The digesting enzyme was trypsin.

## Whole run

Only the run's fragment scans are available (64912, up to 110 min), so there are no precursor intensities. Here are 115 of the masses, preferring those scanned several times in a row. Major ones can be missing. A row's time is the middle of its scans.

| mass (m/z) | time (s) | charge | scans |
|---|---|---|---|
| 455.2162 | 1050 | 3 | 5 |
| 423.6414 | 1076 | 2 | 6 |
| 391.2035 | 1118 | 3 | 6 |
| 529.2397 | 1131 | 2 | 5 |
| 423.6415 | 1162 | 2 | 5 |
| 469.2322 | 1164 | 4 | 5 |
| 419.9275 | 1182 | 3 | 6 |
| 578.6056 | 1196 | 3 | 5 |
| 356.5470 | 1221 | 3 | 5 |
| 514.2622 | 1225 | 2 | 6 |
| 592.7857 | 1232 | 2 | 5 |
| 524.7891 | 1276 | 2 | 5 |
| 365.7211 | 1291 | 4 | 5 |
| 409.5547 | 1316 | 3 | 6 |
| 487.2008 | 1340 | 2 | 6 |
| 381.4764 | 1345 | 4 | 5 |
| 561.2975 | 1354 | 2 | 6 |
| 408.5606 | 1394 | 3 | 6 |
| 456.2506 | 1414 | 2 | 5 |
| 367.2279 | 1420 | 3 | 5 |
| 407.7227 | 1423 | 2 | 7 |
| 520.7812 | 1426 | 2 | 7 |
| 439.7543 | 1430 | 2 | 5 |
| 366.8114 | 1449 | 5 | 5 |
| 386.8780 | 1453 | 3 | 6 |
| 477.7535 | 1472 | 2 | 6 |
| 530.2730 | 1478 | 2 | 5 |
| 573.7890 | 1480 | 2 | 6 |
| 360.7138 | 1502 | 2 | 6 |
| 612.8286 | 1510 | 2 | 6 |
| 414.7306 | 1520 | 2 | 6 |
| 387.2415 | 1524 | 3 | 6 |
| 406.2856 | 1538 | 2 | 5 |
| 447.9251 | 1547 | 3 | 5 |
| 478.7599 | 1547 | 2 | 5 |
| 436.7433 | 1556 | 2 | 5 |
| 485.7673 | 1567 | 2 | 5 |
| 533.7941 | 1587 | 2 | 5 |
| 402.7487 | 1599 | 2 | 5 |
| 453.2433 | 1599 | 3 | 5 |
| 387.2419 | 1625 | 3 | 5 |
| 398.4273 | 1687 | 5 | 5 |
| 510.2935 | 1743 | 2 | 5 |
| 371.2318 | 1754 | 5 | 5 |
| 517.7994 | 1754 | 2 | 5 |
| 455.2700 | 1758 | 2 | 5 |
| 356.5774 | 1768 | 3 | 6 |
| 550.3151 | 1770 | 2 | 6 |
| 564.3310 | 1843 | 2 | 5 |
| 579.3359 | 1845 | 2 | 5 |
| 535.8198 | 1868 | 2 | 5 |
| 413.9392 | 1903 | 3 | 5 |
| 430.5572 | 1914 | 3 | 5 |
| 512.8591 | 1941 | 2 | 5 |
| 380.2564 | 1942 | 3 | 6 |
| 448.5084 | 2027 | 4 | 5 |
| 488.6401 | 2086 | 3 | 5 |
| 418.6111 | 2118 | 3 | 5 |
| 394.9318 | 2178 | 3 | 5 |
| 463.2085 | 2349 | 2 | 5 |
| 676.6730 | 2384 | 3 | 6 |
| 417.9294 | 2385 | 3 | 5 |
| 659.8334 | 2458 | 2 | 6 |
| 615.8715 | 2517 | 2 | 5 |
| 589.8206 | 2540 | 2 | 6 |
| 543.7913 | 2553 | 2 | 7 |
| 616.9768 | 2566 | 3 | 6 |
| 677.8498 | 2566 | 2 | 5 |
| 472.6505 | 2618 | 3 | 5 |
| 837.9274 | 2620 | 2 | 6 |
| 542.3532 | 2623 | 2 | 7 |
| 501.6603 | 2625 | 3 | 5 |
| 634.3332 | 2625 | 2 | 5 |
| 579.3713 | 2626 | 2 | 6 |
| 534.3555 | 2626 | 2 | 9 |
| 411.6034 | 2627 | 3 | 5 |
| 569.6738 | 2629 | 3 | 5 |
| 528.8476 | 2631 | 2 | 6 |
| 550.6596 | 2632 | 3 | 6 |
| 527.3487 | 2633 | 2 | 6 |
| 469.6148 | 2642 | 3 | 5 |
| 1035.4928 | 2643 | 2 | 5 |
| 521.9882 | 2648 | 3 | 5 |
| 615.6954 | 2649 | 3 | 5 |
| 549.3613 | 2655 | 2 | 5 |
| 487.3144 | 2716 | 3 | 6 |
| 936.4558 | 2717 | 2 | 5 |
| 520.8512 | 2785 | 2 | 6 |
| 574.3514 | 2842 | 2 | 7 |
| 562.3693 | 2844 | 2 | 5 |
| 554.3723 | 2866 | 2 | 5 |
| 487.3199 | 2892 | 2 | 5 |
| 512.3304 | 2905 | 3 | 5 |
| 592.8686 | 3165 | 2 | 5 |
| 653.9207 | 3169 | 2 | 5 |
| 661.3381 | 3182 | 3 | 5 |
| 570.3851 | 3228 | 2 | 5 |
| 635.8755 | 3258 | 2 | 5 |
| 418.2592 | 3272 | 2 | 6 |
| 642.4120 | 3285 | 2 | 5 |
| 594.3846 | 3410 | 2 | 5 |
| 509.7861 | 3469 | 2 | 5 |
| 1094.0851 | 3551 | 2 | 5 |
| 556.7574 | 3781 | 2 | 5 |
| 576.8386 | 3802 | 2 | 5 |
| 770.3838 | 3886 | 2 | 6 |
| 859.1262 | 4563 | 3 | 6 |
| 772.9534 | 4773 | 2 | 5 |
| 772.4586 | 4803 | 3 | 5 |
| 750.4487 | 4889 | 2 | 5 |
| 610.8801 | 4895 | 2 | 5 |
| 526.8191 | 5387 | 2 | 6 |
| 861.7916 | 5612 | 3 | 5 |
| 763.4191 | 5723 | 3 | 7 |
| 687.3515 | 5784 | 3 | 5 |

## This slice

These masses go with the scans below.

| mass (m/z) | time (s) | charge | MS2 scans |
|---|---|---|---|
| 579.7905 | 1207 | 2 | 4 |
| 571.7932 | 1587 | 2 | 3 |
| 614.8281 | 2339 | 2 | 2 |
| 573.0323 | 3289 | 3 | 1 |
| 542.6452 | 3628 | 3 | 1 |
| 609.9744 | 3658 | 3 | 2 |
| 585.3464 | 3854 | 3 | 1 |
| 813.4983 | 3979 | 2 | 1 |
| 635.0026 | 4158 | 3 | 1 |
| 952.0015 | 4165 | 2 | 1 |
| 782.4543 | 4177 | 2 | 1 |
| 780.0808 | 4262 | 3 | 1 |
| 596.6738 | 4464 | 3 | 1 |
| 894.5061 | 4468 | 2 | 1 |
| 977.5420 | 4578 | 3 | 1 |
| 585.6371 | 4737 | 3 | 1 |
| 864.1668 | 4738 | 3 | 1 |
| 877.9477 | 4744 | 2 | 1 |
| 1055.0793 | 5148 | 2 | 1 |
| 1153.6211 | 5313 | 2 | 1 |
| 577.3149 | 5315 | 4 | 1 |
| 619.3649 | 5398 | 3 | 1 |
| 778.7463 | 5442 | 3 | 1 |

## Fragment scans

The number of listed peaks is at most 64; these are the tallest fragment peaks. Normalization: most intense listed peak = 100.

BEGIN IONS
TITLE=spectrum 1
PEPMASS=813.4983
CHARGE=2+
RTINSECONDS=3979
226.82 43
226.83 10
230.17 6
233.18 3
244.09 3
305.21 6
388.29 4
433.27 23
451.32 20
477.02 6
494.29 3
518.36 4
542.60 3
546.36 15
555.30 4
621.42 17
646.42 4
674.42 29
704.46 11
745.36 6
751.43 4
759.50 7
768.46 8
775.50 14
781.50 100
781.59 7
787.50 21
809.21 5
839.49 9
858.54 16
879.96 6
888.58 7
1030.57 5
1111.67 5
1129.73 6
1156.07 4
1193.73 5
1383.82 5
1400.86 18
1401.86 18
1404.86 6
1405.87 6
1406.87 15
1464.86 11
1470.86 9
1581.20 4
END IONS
Potential peptides:
* [TMTpro]-QLQIAM[Oxidation]GLK[TMTpro]	99%
Labelled peaks:
781.50 precursor-CH4SO(2+)
674.42 b3
433.27 b1
787.50 b4
451.32 y1
621.42 y3
858.54 b5
546.36 b2
775.50 y5-CH4SO
704.46 y4-CH4SO
839.49 y5
768.46 y4
759.50 a4
888.58 y6-CH4SO
1129.73 y8-CH4SO
305.21 tag ion
1193.73 y8
518.36 a2
646.42 a3
751.43 y4-NH3

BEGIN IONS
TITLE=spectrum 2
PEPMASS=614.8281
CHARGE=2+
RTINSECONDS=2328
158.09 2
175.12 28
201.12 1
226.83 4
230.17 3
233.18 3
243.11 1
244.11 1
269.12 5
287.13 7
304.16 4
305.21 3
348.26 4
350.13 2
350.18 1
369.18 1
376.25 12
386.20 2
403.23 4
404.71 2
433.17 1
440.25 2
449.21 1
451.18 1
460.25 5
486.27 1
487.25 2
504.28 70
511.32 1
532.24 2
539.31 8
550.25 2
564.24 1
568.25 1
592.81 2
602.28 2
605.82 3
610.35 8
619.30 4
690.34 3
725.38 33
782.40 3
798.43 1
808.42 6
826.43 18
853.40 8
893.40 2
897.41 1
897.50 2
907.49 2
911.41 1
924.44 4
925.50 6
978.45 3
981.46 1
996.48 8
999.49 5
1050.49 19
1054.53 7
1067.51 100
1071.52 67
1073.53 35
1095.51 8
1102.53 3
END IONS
Potential peptides:
* [TMTpro]-AYADTVER	99%
Labelled peaks:
504.28 y4
725.38 b4
175.12 y1
826.43 b5
376.25 b1
539.31 b2
853.40 y7
610.35 b3
287.13 y2-NH3
1054.53 b7
808.42 b5-H2O
925.50 b6
619.30 y5
403.23 y3
304.16 y2
348.26 a1
605.82 precursor-H2O(2+)
305.21 tag ion
690.34 y6
158.09 y1-NH3
602.28 y5-NH3
897.50 a6
350.13 int. YAD
907.49 b6-H2O
487.25 y4-NH3
386.20 y3-NH3
201.12 int. TV
451.18 int. YADT
511.32 a2
486.27 y4-H2O
798.43 a5

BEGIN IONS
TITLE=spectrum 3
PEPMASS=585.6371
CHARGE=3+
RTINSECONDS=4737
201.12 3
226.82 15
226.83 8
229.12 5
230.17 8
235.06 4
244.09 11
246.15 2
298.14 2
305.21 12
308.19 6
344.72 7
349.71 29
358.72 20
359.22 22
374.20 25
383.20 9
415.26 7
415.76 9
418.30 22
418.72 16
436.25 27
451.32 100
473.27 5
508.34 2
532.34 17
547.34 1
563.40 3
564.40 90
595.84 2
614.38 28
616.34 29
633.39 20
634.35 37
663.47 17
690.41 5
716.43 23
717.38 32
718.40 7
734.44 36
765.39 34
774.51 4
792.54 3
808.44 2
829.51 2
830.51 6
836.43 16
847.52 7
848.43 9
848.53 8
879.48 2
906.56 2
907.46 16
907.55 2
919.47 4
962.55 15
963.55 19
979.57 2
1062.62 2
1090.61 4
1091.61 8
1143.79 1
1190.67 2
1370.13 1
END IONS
Potential peptides:
* [TMTpro]-MPTMAAMCYK[TMTpro]	99%
Labelled peaks:
451.32 y1
634.35 b3
765.39 b4
616.34 b3-H2O
614.38 y2
436.25 b1
836.43 b5
907.46 b6
305.21 tag ion
848.43 y4
919.47 y5
879.48 a6

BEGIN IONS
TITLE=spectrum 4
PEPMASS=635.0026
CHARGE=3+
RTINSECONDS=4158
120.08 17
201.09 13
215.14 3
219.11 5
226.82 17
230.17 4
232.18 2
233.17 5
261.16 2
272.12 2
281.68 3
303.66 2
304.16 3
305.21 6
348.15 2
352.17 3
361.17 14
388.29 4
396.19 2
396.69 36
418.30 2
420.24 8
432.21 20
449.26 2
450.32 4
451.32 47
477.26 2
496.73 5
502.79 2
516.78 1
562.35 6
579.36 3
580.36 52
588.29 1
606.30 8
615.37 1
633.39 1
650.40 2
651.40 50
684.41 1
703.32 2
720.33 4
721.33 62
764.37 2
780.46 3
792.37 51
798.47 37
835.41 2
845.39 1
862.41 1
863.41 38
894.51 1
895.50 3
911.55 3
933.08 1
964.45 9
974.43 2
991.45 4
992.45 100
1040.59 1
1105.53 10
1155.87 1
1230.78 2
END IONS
Potential peptides:
* [TMTpro]-DGEDAAEIFAEK[TMTpro]	99%
Labelled peaks:
992.45 b7
721.33 b4
580.36 y2
792.37 b5
651.40 y3
451.32 y1
863.41 b6
798.47 y4
120.08 immonium F
201.09 int. AE
1105.53 b8
964.45 a7
420.24 b1
606.30 b3
305.21 tag ion
562.35 y2-H2O
233.17 int. IF-CO
219.11 int. FA
281.68 y2-H2O(2+)
911.55 y5
780.46 y4-H2O
835.41 a6
764.37 a5
703.32 b4-H2O
974.43 b7-H2O
477.26 b2
261.16 int. IF
272.12 int. AAE
348.15 int. FAE
588.29 b3-H2O
633.39 y3-H2O
1040.59 y6
845.39 b6-H2O

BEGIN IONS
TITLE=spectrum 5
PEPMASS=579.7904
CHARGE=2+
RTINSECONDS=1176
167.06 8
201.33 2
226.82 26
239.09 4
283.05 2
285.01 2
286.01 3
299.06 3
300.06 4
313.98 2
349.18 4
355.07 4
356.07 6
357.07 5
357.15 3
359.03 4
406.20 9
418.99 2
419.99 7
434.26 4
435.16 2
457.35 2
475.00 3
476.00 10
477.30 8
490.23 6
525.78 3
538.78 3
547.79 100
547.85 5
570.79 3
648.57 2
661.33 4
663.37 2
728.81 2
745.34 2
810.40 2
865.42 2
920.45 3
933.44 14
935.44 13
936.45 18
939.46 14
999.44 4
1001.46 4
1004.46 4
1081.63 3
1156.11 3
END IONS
Potential peptides:
* [TMTpro]-EQTM[Oxidation]SSR	90%
Labelled peaks:
547.79 precursor-CH4SO(2+)
661.33 y6-CH4SO
434.26 b1
349.18 y3
570.79 precursor-H2O(2+)
810.40 b4
663.37 b3

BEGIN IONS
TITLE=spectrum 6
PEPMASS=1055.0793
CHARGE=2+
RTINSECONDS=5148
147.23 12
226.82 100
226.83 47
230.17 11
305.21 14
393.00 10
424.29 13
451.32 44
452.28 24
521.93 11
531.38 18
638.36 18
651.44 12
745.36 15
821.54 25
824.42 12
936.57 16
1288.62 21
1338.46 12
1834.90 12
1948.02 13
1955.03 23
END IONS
Potential peptides:
* [TMTpro]-FWGEYSVDGLTVK[TMTpro]	99%
Labelled peaks:
451.32 y1
821.54 y5
452.28 b1
1288.62 b8
638.36 b2
936.57 y6
305.21 tag ion
424.29 a1
824.42 b4
651.44 y3

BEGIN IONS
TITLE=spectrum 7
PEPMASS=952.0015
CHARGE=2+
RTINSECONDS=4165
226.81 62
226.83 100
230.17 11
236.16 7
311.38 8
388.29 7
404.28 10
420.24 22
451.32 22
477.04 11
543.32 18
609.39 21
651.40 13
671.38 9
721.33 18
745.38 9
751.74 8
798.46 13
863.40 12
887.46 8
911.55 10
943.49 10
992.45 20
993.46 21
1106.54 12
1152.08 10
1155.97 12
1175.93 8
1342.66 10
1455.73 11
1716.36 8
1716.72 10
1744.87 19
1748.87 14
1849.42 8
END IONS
The same neutral mass as scan 4, at another charge and at about the same time. Shared peaks include that scan's b1, b4, b6, b7, y1, y3, y4 and y5.
Potential peptides:
* [TMTpro]-DGEDAAEIFAEK[TMTpro]	99%
Labelled peaks:
451.32 y1
420.24 b1
993.46 b7 M+1
992.45 b7
721.33 b4
651.40 y3
798.46 y4
863.40 b6
911.55 y5
943.49 precursor-NH3(2+)

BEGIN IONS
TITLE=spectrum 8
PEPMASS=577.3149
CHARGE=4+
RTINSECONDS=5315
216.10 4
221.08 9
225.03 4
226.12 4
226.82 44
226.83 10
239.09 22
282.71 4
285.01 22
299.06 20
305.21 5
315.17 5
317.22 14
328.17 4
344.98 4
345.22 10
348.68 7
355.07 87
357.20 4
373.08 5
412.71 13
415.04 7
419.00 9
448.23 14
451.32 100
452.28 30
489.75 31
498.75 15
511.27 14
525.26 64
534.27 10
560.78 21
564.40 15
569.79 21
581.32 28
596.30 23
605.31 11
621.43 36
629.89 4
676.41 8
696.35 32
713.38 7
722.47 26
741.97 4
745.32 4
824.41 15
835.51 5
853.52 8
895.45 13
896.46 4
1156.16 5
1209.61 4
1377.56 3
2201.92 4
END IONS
Potential peptides:
* [TMTpro]-FEDQATAAAMLMTGIK[TMTpro]	99%
Labelled peaks:
451.32 y1
621.43 y3
696.35 b3
452.28 b1
581.32 b2
722.47 y4
564.40 y2
824.41 b4
895.45 b5
853.52 y5
305.21 tag ion
315.17 int. ATAA
835.51 y5-H2O
1209.61 b9
282.71 y2(2+)

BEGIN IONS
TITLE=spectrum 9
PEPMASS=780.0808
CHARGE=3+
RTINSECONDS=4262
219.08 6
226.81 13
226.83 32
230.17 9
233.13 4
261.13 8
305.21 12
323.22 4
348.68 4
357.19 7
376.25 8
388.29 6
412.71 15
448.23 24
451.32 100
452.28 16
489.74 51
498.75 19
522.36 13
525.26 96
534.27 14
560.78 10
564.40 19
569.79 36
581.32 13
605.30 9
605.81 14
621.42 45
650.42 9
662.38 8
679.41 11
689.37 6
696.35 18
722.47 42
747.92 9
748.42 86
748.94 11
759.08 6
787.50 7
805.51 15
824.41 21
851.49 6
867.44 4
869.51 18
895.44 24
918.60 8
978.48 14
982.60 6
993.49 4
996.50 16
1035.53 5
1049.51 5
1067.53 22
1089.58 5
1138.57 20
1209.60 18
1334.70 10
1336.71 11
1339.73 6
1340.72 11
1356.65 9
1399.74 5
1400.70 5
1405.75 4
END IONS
Relative to scan 8, the neutral mass is about 31.99 Da heavier. Shared peaks include scan 8's b3, b4, b5, b9, y1, y2, y3 and y4.
Potential peptides:
* [TMTpro]-FEDQATAAAM[Oxidation]LM[Oxidation]TGIK[TMTpro]	99%
Labelled peaks:
451.32 y1
621.42 y3
722.47 y4
895.44 b5
1067.53 b7
824.41 b4
1138.57 b8
564.40 y2
869.51 y5
696.35 b3
1209.60 b9
996.50 b6
452.28 b1
805.51 y5-CH4SO
978.48 b6-H2O
581.32 b2
305.21 tag ion
1356.65 b10
918.60 y6-CH4SO
851.49 y5-H2O
982.60 y6
1049.51 b7-H2O

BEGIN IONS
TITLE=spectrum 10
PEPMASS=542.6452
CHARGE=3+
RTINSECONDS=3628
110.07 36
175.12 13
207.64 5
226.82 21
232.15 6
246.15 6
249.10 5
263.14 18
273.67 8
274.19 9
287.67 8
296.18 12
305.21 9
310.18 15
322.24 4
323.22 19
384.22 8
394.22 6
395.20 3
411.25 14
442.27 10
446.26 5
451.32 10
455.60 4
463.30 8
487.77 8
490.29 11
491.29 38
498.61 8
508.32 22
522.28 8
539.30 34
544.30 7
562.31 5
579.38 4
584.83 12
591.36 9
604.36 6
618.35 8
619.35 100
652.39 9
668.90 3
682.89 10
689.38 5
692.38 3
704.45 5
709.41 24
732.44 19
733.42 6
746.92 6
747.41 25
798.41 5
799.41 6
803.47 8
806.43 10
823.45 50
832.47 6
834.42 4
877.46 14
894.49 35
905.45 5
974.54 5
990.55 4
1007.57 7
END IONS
Potential peptides:
* [TMTpro]-WQIANGIQHVR	99%
Labelled peaks:
619.35 b2
823.45 y7
491.29 b1
110.07 immonium H
894.49 y8
539.30 y4
709.41 y6
732.44 b3
411.25 y3
877.46 y8-NH3
175.12 y1
806.43 y7-NH3
274.19 y2
305.21 tag ion
591.36 a2
652.39 y5
463.30 a1
522.28 y4-NH3
803.47 b4
1007.57 y9
394.22 y3-NH3
704.45 a3
974.54 b6
990.55 y9-NH3
692.38 y6-NH3

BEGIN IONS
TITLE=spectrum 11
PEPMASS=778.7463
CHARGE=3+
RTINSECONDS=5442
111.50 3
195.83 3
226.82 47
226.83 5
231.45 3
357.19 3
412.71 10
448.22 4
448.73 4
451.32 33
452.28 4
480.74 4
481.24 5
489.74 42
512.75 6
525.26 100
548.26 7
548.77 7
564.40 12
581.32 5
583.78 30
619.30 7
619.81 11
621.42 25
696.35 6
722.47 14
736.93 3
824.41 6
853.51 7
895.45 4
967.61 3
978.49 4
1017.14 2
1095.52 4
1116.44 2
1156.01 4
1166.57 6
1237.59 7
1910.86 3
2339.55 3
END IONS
Relative to scan 8, the neutral mass is about 27.99 Da heavier. Shared peaks include that scan's b3, b4, b5, y1, y2, y3, y4 and y5. Shifted by that mass: scan 8's b9 to 1237.59.
Potential peptides:
* [TMTpro]-FEDQAT[Formyl]AAAMLMTGIK[TMTpro]	85%
* other	15%
Labelled peaks:
451.32 y1
621.42 y3
722.47 y4
564.40 y2
853.51 y5
1237.59 b9
696.35 b3
1166.57 b8
824.41 b4
581.32 b2
452.28 b1
1095.52 b7
895.45 b5

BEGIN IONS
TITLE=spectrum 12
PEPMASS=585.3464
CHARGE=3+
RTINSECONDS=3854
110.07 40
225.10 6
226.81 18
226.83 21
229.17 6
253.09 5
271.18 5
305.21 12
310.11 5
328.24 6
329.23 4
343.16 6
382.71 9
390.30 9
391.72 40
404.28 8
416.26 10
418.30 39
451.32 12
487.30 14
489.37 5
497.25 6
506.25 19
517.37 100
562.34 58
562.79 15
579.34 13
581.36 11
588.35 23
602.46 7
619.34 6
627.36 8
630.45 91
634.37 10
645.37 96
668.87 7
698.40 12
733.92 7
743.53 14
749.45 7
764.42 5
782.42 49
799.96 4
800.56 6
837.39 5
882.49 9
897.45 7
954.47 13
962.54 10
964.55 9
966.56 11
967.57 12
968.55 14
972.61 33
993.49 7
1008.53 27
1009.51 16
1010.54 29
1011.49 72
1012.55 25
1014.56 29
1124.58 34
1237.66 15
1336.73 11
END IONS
Potential peptides:
* [TMTpro]-LVIIGGDHGTAGAIR	99%
Labelled peaks:
517.37 b2
645.37 y7
630.45 b3
1011.49 y11
782.42 y8
110.07 immonium H
391.72 y8(2+)
418.30 b1
1124.58 y12
972.61 b7
588.35 y6
506.25 y11(2+)
562.79 y12(2+)
1237.66 y13
487.30 y5
743.53 b4
954.47 y10
579.34 precursor-H2O(3+)
305.21 tag ion
698.40 b12(2+)
1336.73 y14
416.26 y4
634.37 b10(2+)
390.30 a1
382.71 y8-H2O(2+)
627.36 y7-H2O
897.45 y9
668.87 y14(2+)
993.49 y11-H2O
733.92 b13(2+)
602.46 a3
619.34 y13(2+)
800.56 b5
225.10 int. DH-CO
497.25 y11-H2O(2+)
343.16 int. IGGD
489.37 a2
271.18 y2-NH3
764.42 y8-H2O
253.09 int. DH
310.11 int. GDH

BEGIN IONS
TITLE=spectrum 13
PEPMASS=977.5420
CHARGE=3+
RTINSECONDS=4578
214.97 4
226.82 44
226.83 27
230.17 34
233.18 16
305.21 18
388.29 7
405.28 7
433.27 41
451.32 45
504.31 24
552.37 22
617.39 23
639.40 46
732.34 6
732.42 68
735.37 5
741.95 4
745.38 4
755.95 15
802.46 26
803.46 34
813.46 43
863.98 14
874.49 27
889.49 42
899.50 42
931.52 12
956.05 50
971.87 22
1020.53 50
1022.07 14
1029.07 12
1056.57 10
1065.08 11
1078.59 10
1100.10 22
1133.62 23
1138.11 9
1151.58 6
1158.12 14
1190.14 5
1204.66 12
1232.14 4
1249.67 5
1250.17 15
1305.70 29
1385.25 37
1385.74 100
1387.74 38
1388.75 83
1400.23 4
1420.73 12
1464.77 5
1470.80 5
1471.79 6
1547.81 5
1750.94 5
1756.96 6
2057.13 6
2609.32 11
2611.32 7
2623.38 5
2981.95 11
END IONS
Potential peptides:
* [TMTpro]-QALDAAGFK[TMTpro]DTAIMSYSTK[TMTpro]	99%
Labelled peaks:
732.42 b4
1020.53 y6
956.05 b13(2+)
639.40 y3
451.32 y1
813.46 b10(2+)
889.49 y5
899.50 b12(2+)
433.27 b1
803.46 b5
1305.70 y9
874.49 b6
802.46 y4
504.31 b2
1133.62 y7
617.39 b3
552.37 y2
971.87 precursor-NH3(3+)
1100.10 y15(2+)
305.21 tag ion
755.95 b9(2+)
863.98 b11(2+)
931.52 b7
1204.66 y8
1029.07 y13(2+)
1420.73 y10
1065.08 b15(2+)
1078.59 b8
1056.57 b15-NH3(2+)
405.28 a1
2057.13 y13
1190.14 b17(2+)
1249.67 y18(2+)
1232.14 b18-NH3(2+)

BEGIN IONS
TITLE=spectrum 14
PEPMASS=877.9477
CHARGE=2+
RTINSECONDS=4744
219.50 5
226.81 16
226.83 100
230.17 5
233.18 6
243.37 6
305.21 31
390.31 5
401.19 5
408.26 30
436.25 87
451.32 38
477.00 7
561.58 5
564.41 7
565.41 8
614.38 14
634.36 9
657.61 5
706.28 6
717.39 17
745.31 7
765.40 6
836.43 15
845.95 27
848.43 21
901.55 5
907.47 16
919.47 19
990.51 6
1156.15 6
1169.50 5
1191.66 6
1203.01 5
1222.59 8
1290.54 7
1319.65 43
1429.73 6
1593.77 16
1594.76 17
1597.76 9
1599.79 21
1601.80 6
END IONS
The same neutral mass as scan 3, in a different charge state and at about the same time. Recurring here: scan 3's b3, b4, b5, b6, y1, y2, y4 and y5.
Potential peptides:
* [TMTpro]-MPTMAAMCYK[TMTpro]	99%
Labelled peaks:
436.25 b1
1319.65 y9
451.32 y1
305.21 tag ion
408.26 a1
848.43 y4
919.47 y5
717.39 y3
907.47 b6
836.43 b5
614.38 y2
634.36 b3
1222.59 y8
990.51 y6
765.40 b4
401.19 int. PTMA

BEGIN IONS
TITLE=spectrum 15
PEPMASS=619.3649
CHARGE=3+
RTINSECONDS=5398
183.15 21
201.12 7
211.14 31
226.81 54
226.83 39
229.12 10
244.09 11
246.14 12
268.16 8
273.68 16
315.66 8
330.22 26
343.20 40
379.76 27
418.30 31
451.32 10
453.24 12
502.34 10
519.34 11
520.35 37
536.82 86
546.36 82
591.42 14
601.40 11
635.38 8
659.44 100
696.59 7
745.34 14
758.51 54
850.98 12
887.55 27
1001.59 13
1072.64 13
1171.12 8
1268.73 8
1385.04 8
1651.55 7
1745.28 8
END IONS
Potential peptides:
* [TMTpro]-LQLVENALTVQPLN	99%
Labelled peaks:
659.44 b3
546.36 b2
758.51 b4
343.20 y3
418.30 b1
211.14 int. PL
887.55 b5
183.15 int. PL-CO
1001.59 b6
1072.64 b7
246.14 y2
453.24 y4-H2O
244.09 int. EN
229.12 y2-NH3
201.12 int. TV

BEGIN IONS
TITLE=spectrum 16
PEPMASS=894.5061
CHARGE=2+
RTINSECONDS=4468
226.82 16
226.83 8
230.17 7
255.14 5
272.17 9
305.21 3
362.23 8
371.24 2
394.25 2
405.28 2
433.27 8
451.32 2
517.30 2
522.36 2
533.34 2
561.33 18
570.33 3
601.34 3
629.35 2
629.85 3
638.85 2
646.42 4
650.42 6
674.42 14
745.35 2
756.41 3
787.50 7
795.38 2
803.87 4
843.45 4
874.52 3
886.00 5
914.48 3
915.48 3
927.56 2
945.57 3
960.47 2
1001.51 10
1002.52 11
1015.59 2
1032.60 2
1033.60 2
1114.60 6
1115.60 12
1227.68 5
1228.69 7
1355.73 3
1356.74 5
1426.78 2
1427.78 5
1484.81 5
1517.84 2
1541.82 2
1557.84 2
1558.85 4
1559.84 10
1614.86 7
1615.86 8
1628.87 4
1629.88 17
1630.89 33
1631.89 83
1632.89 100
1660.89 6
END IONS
Potential peptides:
* [TMTpro]-GAQIISASWGAAVPR	99%
Labelled peaks:
561.33 b3
674.42 b4
1002.52 y10 M+1
1001.51 y10
272.17 y2
433.27 b2
362.23 b1
1228.69 y12 M+1
787.50 b5
1114.60 y11
1227.68 y12
255.14 y2-NH3
646.42 a4
843.45 y8
305.21 tag ion
915.48 y9 M+1
874.52 b6
756.41 y7
945.57 b7
914.48 y9
1355.73 y13
570.33 y6
405.28 a2
1033.60 b8 M+1
1032.60 b8
533.34 a3
927.56 b7-H2O
371.24 y3
1426.78 y14

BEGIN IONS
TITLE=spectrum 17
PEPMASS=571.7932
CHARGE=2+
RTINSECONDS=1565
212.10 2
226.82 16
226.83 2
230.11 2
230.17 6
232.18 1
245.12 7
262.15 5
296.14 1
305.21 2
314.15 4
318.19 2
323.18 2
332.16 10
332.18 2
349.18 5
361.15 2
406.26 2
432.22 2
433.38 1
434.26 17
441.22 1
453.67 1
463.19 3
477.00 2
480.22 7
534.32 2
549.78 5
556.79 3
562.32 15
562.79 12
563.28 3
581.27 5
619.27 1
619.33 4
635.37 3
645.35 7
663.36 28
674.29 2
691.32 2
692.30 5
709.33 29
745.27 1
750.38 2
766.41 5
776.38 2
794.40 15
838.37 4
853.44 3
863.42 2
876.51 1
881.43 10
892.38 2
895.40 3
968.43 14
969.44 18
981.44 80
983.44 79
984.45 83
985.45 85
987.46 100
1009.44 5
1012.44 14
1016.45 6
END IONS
Against scan 5, the neutral mass is about 15.99 Da lighter. Shared peaks include that scan's b1, b3 and y3. Shifted by that mass: that scan's b4 to 794.40.
Potential peptides:
* [TMTpro]-EQTMSSR	99%
Labelled peaks:
709.33 y6
663.36 b3
434.26 b1
562.32 b2
794.40 b4
562.79 precursor-H2O(2+)
881.43 b5
332.16 y3-NH3
645.35 b3-H2O
245.12 y2-NH3
480.22 y4
262.15 y2
581.27 y5
349.18 y3
766.41 a4
692.30 y6-NH3
635.37 a3
463.19 y4-NH3
563.28 precursor-NH3(2+)
853.44 a5
406.26 a1
305.21 tag ion
534.32 a2
863.42 b5-H2O
361.15 int. QTM
691.32 y6-H2O

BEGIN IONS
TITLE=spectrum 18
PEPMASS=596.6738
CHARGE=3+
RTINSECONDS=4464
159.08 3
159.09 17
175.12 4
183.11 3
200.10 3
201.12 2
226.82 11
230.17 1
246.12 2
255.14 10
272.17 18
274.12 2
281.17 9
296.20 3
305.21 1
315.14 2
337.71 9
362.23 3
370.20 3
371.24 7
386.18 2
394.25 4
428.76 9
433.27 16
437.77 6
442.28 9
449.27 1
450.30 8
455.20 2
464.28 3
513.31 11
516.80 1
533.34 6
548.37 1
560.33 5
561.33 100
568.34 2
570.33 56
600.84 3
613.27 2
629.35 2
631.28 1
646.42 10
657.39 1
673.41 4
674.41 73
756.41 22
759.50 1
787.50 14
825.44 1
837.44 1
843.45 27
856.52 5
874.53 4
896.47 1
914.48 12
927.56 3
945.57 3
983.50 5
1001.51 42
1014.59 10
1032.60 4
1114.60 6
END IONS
The same neutral mass as scan 16, in a different charge state and at about the same time. Shared peaks include scan 16's y2, y3, y6, y7, y8, y9, y10 and y11.
Potential peptides:
* [TMTpro]-GAQIISASWGAAVPR	99%
Labelled peaks:
561.33 b3
674.41 b4
570.33 y6
1001.51 y10
843.45 y8
756.41 y7
272.17 y2
159.09 immonium W
433.27 b2
787.50 b5
914.48 y9
513.31 y5
1014.59 b8-H2O
255.14 y2-NH3
646.42 a4
442.28 y4
371.24 y3
1114.60 y11
533.34 a3
856.52 b6-H2O
983.50 y10-H2O
175.12 y1
874.53 b6
1032.60 b8
362.23 b1
370.20 y7-NH3(2+)
200.10 int. AQ
945.57 b7
927.56 b7-H2O
183.11 int. IS-H2O
159.08 int. SA
246.12 int. SW-CO
386.18 int. WGAA
274.12 int. SW
315.14 int. WGA
201.12 int. IS
657.39 b4-NH3
825.44 y8-H2O
305.21 tag ion
896.47 y9-H2O
759.50 a5

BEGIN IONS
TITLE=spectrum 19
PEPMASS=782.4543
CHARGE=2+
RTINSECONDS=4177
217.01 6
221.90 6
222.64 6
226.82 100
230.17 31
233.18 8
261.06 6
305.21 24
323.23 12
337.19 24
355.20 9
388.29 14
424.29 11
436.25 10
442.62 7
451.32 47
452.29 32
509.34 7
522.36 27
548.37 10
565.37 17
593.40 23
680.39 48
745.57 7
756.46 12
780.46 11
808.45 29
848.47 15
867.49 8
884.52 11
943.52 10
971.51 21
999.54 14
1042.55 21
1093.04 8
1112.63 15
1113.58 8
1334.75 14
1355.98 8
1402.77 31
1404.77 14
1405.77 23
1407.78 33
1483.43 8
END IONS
Potential peptides:
* [TMTpro]-FLDQYAAK[TMTpro]	99%
Labelled peaks:
680.39 b3
451.32 y1
452.29 b1
808.45 b4
522.36 y2
305.21 tag ion
593.40 y3
1042.55 b6
971.51 b5
565.37 b2
1112.63 y7
999.54 y6
756.46 y4
424.29 a1
780.46 a4
884.52 y5
943.52 a5
1113.58 b7
867.49 y5-NH3

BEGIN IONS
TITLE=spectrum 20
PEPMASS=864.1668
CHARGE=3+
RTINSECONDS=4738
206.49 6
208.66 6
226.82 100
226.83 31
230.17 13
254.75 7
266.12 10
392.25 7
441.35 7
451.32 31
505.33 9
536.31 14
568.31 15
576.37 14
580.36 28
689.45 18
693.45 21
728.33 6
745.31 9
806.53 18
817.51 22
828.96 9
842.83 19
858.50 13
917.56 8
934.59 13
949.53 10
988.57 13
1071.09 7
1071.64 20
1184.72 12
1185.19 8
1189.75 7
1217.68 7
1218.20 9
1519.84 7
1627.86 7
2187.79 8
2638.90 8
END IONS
Potential peptides:
* [TMTpro]-SIALQGNM[Oxidation]ATVIHQLIEK[TMTpro]	99%
Labelled peaks:
451.32 y1
580.36 y2
817.51 b5
693.45 y3
1071.64 y6
842.83 precursor-CH4SO(3+)
806.53 y4
689.45 b4
576.37 b3
934.59 y5
858.50 precursor-NH3(3+)
988.57 b7
1184.72 y7
266.12 int. HQ
949.53 b15(2+)
828.96 b13(2+)
505.33 b2
917.56 y5-NH3
1519.84 b12
392.25 b1

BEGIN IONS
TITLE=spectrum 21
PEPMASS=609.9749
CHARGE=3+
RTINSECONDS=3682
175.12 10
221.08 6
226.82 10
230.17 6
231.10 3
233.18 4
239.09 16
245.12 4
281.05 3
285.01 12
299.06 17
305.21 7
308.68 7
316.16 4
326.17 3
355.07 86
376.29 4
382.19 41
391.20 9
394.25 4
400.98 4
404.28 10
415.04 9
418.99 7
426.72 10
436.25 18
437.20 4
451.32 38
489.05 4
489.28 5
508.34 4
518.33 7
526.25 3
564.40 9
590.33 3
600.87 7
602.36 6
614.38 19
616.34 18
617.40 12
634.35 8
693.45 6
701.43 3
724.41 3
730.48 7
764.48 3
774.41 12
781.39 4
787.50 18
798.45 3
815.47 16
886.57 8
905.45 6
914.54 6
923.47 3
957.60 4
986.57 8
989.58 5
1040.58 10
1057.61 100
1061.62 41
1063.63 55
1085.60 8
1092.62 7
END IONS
Against scan 3, the neutral mass is about 73.01 Da heavier. Shared peaks include that scan's b1, b3, y1 and y2.
Potential peptides:
* [TMTpro]-MPTM[Oxidation]AAMC[Carbamidomethyl]YK[TMTpro]	99%
Labelled peaks:
451.32 y1
614.38 y2
436.25 b1
616.34 b3-H2O
774.41 y3
634.35 b3
305.21 tag ion
905.45 y4
781.39 b4
923.47 b6
Likely interfering peptide: [TMTpro]-VNVLGVASR, charge 2, m/z 609.88; its peaks: y1 175.12, y5 489.28, b2 518.33, y6 602.36, b3 617.40, y7 701.43, b4 730.48, b5 787.50, y8 815.47, b6 886.57, b7 957.60

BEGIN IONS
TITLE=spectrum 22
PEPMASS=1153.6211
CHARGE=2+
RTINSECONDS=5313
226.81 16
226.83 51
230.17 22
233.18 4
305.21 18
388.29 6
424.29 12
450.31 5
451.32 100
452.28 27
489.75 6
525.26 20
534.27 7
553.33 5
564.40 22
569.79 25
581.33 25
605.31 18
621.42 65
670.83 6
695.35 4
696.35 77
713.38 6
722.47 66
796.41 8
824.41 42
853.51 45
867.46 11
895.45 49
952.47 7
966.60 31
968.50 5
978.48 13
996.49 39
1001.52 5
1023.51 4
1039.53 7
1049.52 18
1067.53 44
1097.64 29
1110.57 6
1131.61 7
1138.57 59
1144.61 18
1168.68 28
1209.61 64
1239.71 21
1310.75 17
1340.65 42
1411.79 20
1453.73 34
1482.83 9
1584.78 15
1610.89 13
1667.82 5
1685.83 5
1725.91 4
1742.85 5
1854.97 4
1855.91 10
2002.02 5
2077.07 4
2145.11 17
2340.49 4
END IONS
Same neutral mass as scan 8, in a different charge state and at about the same time. Shared peaks include scan 8's b4, b5, b9, y1, y2, y3, y4 and y5.
Potential peptides:
* [TMTpro]-FEDQATAAAMLMTGIK[TMTpro]	99%
Labelled peaks:
451.32 y1
696.35 b3
722.47 y4
621.42 y3
1209.61 b9
1138.57 b8
895.45 b5
853.51 y5
1067.53 b7
824.41 b4
1340.65 b10
996.49 b6
1453.73 b11
966.60 y6
1097.64 y7
1168.68 y8
452.28 b1
581.33 b2
564.40 y2
1239.71 y9
1411.79 y11
305.21 tag ion
1144.61 precursor-H2O(2+)
1049.52 b7-H2O
1310.75 y10
1584.78 b12
978.48 b6-H2O
1610.89 y13
424.29 a1
867.46 a5
1855.91 b15
1482.83 y12
796.41 a4
1039.53 a7
1110.57 a8
1685.83 b13
968.50 a6
553.33 a2
1742.85 b14
1667.82 b13-H2O
1725.91 y14
1854.97 y15

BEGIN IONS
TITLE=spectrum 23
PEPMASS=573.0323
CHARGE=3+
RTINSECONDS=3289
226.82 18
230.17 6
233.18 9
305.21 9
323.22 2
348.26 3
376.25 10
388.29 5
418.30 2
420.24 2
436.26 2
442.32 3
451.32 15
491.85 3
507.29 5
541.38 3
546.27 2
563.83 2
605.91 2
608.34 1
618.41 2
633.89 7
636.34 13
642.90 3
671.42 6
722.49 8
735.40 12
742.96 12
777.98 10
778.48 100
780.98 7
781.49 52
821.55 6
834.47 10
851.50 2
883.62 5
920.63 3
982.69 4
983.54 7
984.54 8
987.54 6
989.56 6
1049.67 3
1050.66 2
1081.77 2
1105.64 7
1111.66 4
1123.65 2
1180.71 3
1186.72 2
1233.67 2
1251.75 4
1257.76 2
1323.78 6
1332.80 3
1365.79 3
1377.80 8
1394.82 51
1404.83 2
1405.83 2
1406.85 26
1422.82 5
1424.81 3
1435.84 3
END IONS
Potential peptides:
* [TMTpro]-AMEVVK[TMTpro]K[TMTpro]	99%
Labelled peaks:
451.32 y1
636.34 b3
735.40 b4
376.25 b1
834.47 b5
305.21 tag ion
633.89 b6(2+)
671.42 y6(2+)
883.62 y2
507.29 b2
982.69 y3
442.32 y2(2+)
491.85 y3(2+)
541.38 y4(2+)
348.26 a1
605.91 y5(2+)
1081.77 y4
608.34 a3

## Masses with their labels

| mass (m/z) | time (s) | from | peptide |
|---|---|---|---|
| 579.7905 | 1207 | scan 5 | [TMTpro]-EQTM[Oxidation]SSR |
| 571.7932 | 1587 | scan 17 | [TMTpro]-EQTMSSR |
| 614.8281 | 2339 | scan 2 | [TMTpro]-AYADTVER |
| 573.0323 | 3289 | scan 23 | [TMTpro]-AMEVVK[TMTpro]K[TMTpro] |
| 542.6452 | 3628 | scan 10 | [TMTpro]-WQIANGIQHVR |
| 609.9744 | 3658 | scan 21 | [TMTpro]-MPTM[Oxidation]AAMC[Carbamidomethyl]YK[TMTpro] |
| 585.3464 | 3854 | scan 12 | [TMTpro]-LVIIGGDHGTAGAIR |
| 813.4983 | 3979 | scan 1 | [TMTpro]-QLQIAM[Oxidation]GLK[TMTpro] |
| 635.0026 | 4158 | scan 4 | [TMTpro]-DGEDAAEIFAEK[TMTpro] |
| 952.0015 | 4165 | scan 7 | [TMTpro]-DGEDAAEIFAEK[TMTpro] |
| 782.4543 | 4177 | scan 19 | [TMTpro]-FLDQYAAK[TMTpro] |
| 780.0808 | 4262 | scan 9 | [TMTpro]-FEDQATAAAM[Oxidation]LM[Oxidation]TGIK[TMTpro] |
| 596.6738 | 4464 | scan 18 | [TMTpro]-GAQIISASWGAAVPR |
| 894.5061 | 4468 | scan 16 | [TMTpro]-GAQIISASWGAAVPR |
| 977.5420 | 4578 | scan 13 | [TMTpro]-QALDAAGFK[TMTpro]DTAIMSYSTK[TMTpro] |
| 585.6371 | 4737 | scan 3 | [TMTpro]-MPTMAAMCYK[TMTpro] |
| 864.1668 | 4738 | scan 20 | [TMTpro]-SIALQGNM[Oxidation]ATVIHQLIEK[TMTpro] |
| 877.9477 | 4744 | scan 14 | [TMTpro]-MPTMAAMCYK[TMTpro] |
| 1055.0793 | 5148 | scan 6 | [TMTpro]-FWGEYSVDGLTVK[TMTpro] |
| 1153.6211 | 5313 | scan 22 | [TMTpro]-FEDQATAAAMLMTGIK[TMTpro] |
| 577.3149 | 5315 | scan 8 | [TMTpro]-FEDQATAAAMLMTGIK[TMTpro] |
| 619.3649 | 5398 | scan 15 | [TMTpro]-LQLVENALTVQPLN |
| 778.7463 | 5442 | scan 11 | [TMTpro]-FEDQAT[Formyl]AAAMLMTGIK[TMTpro] |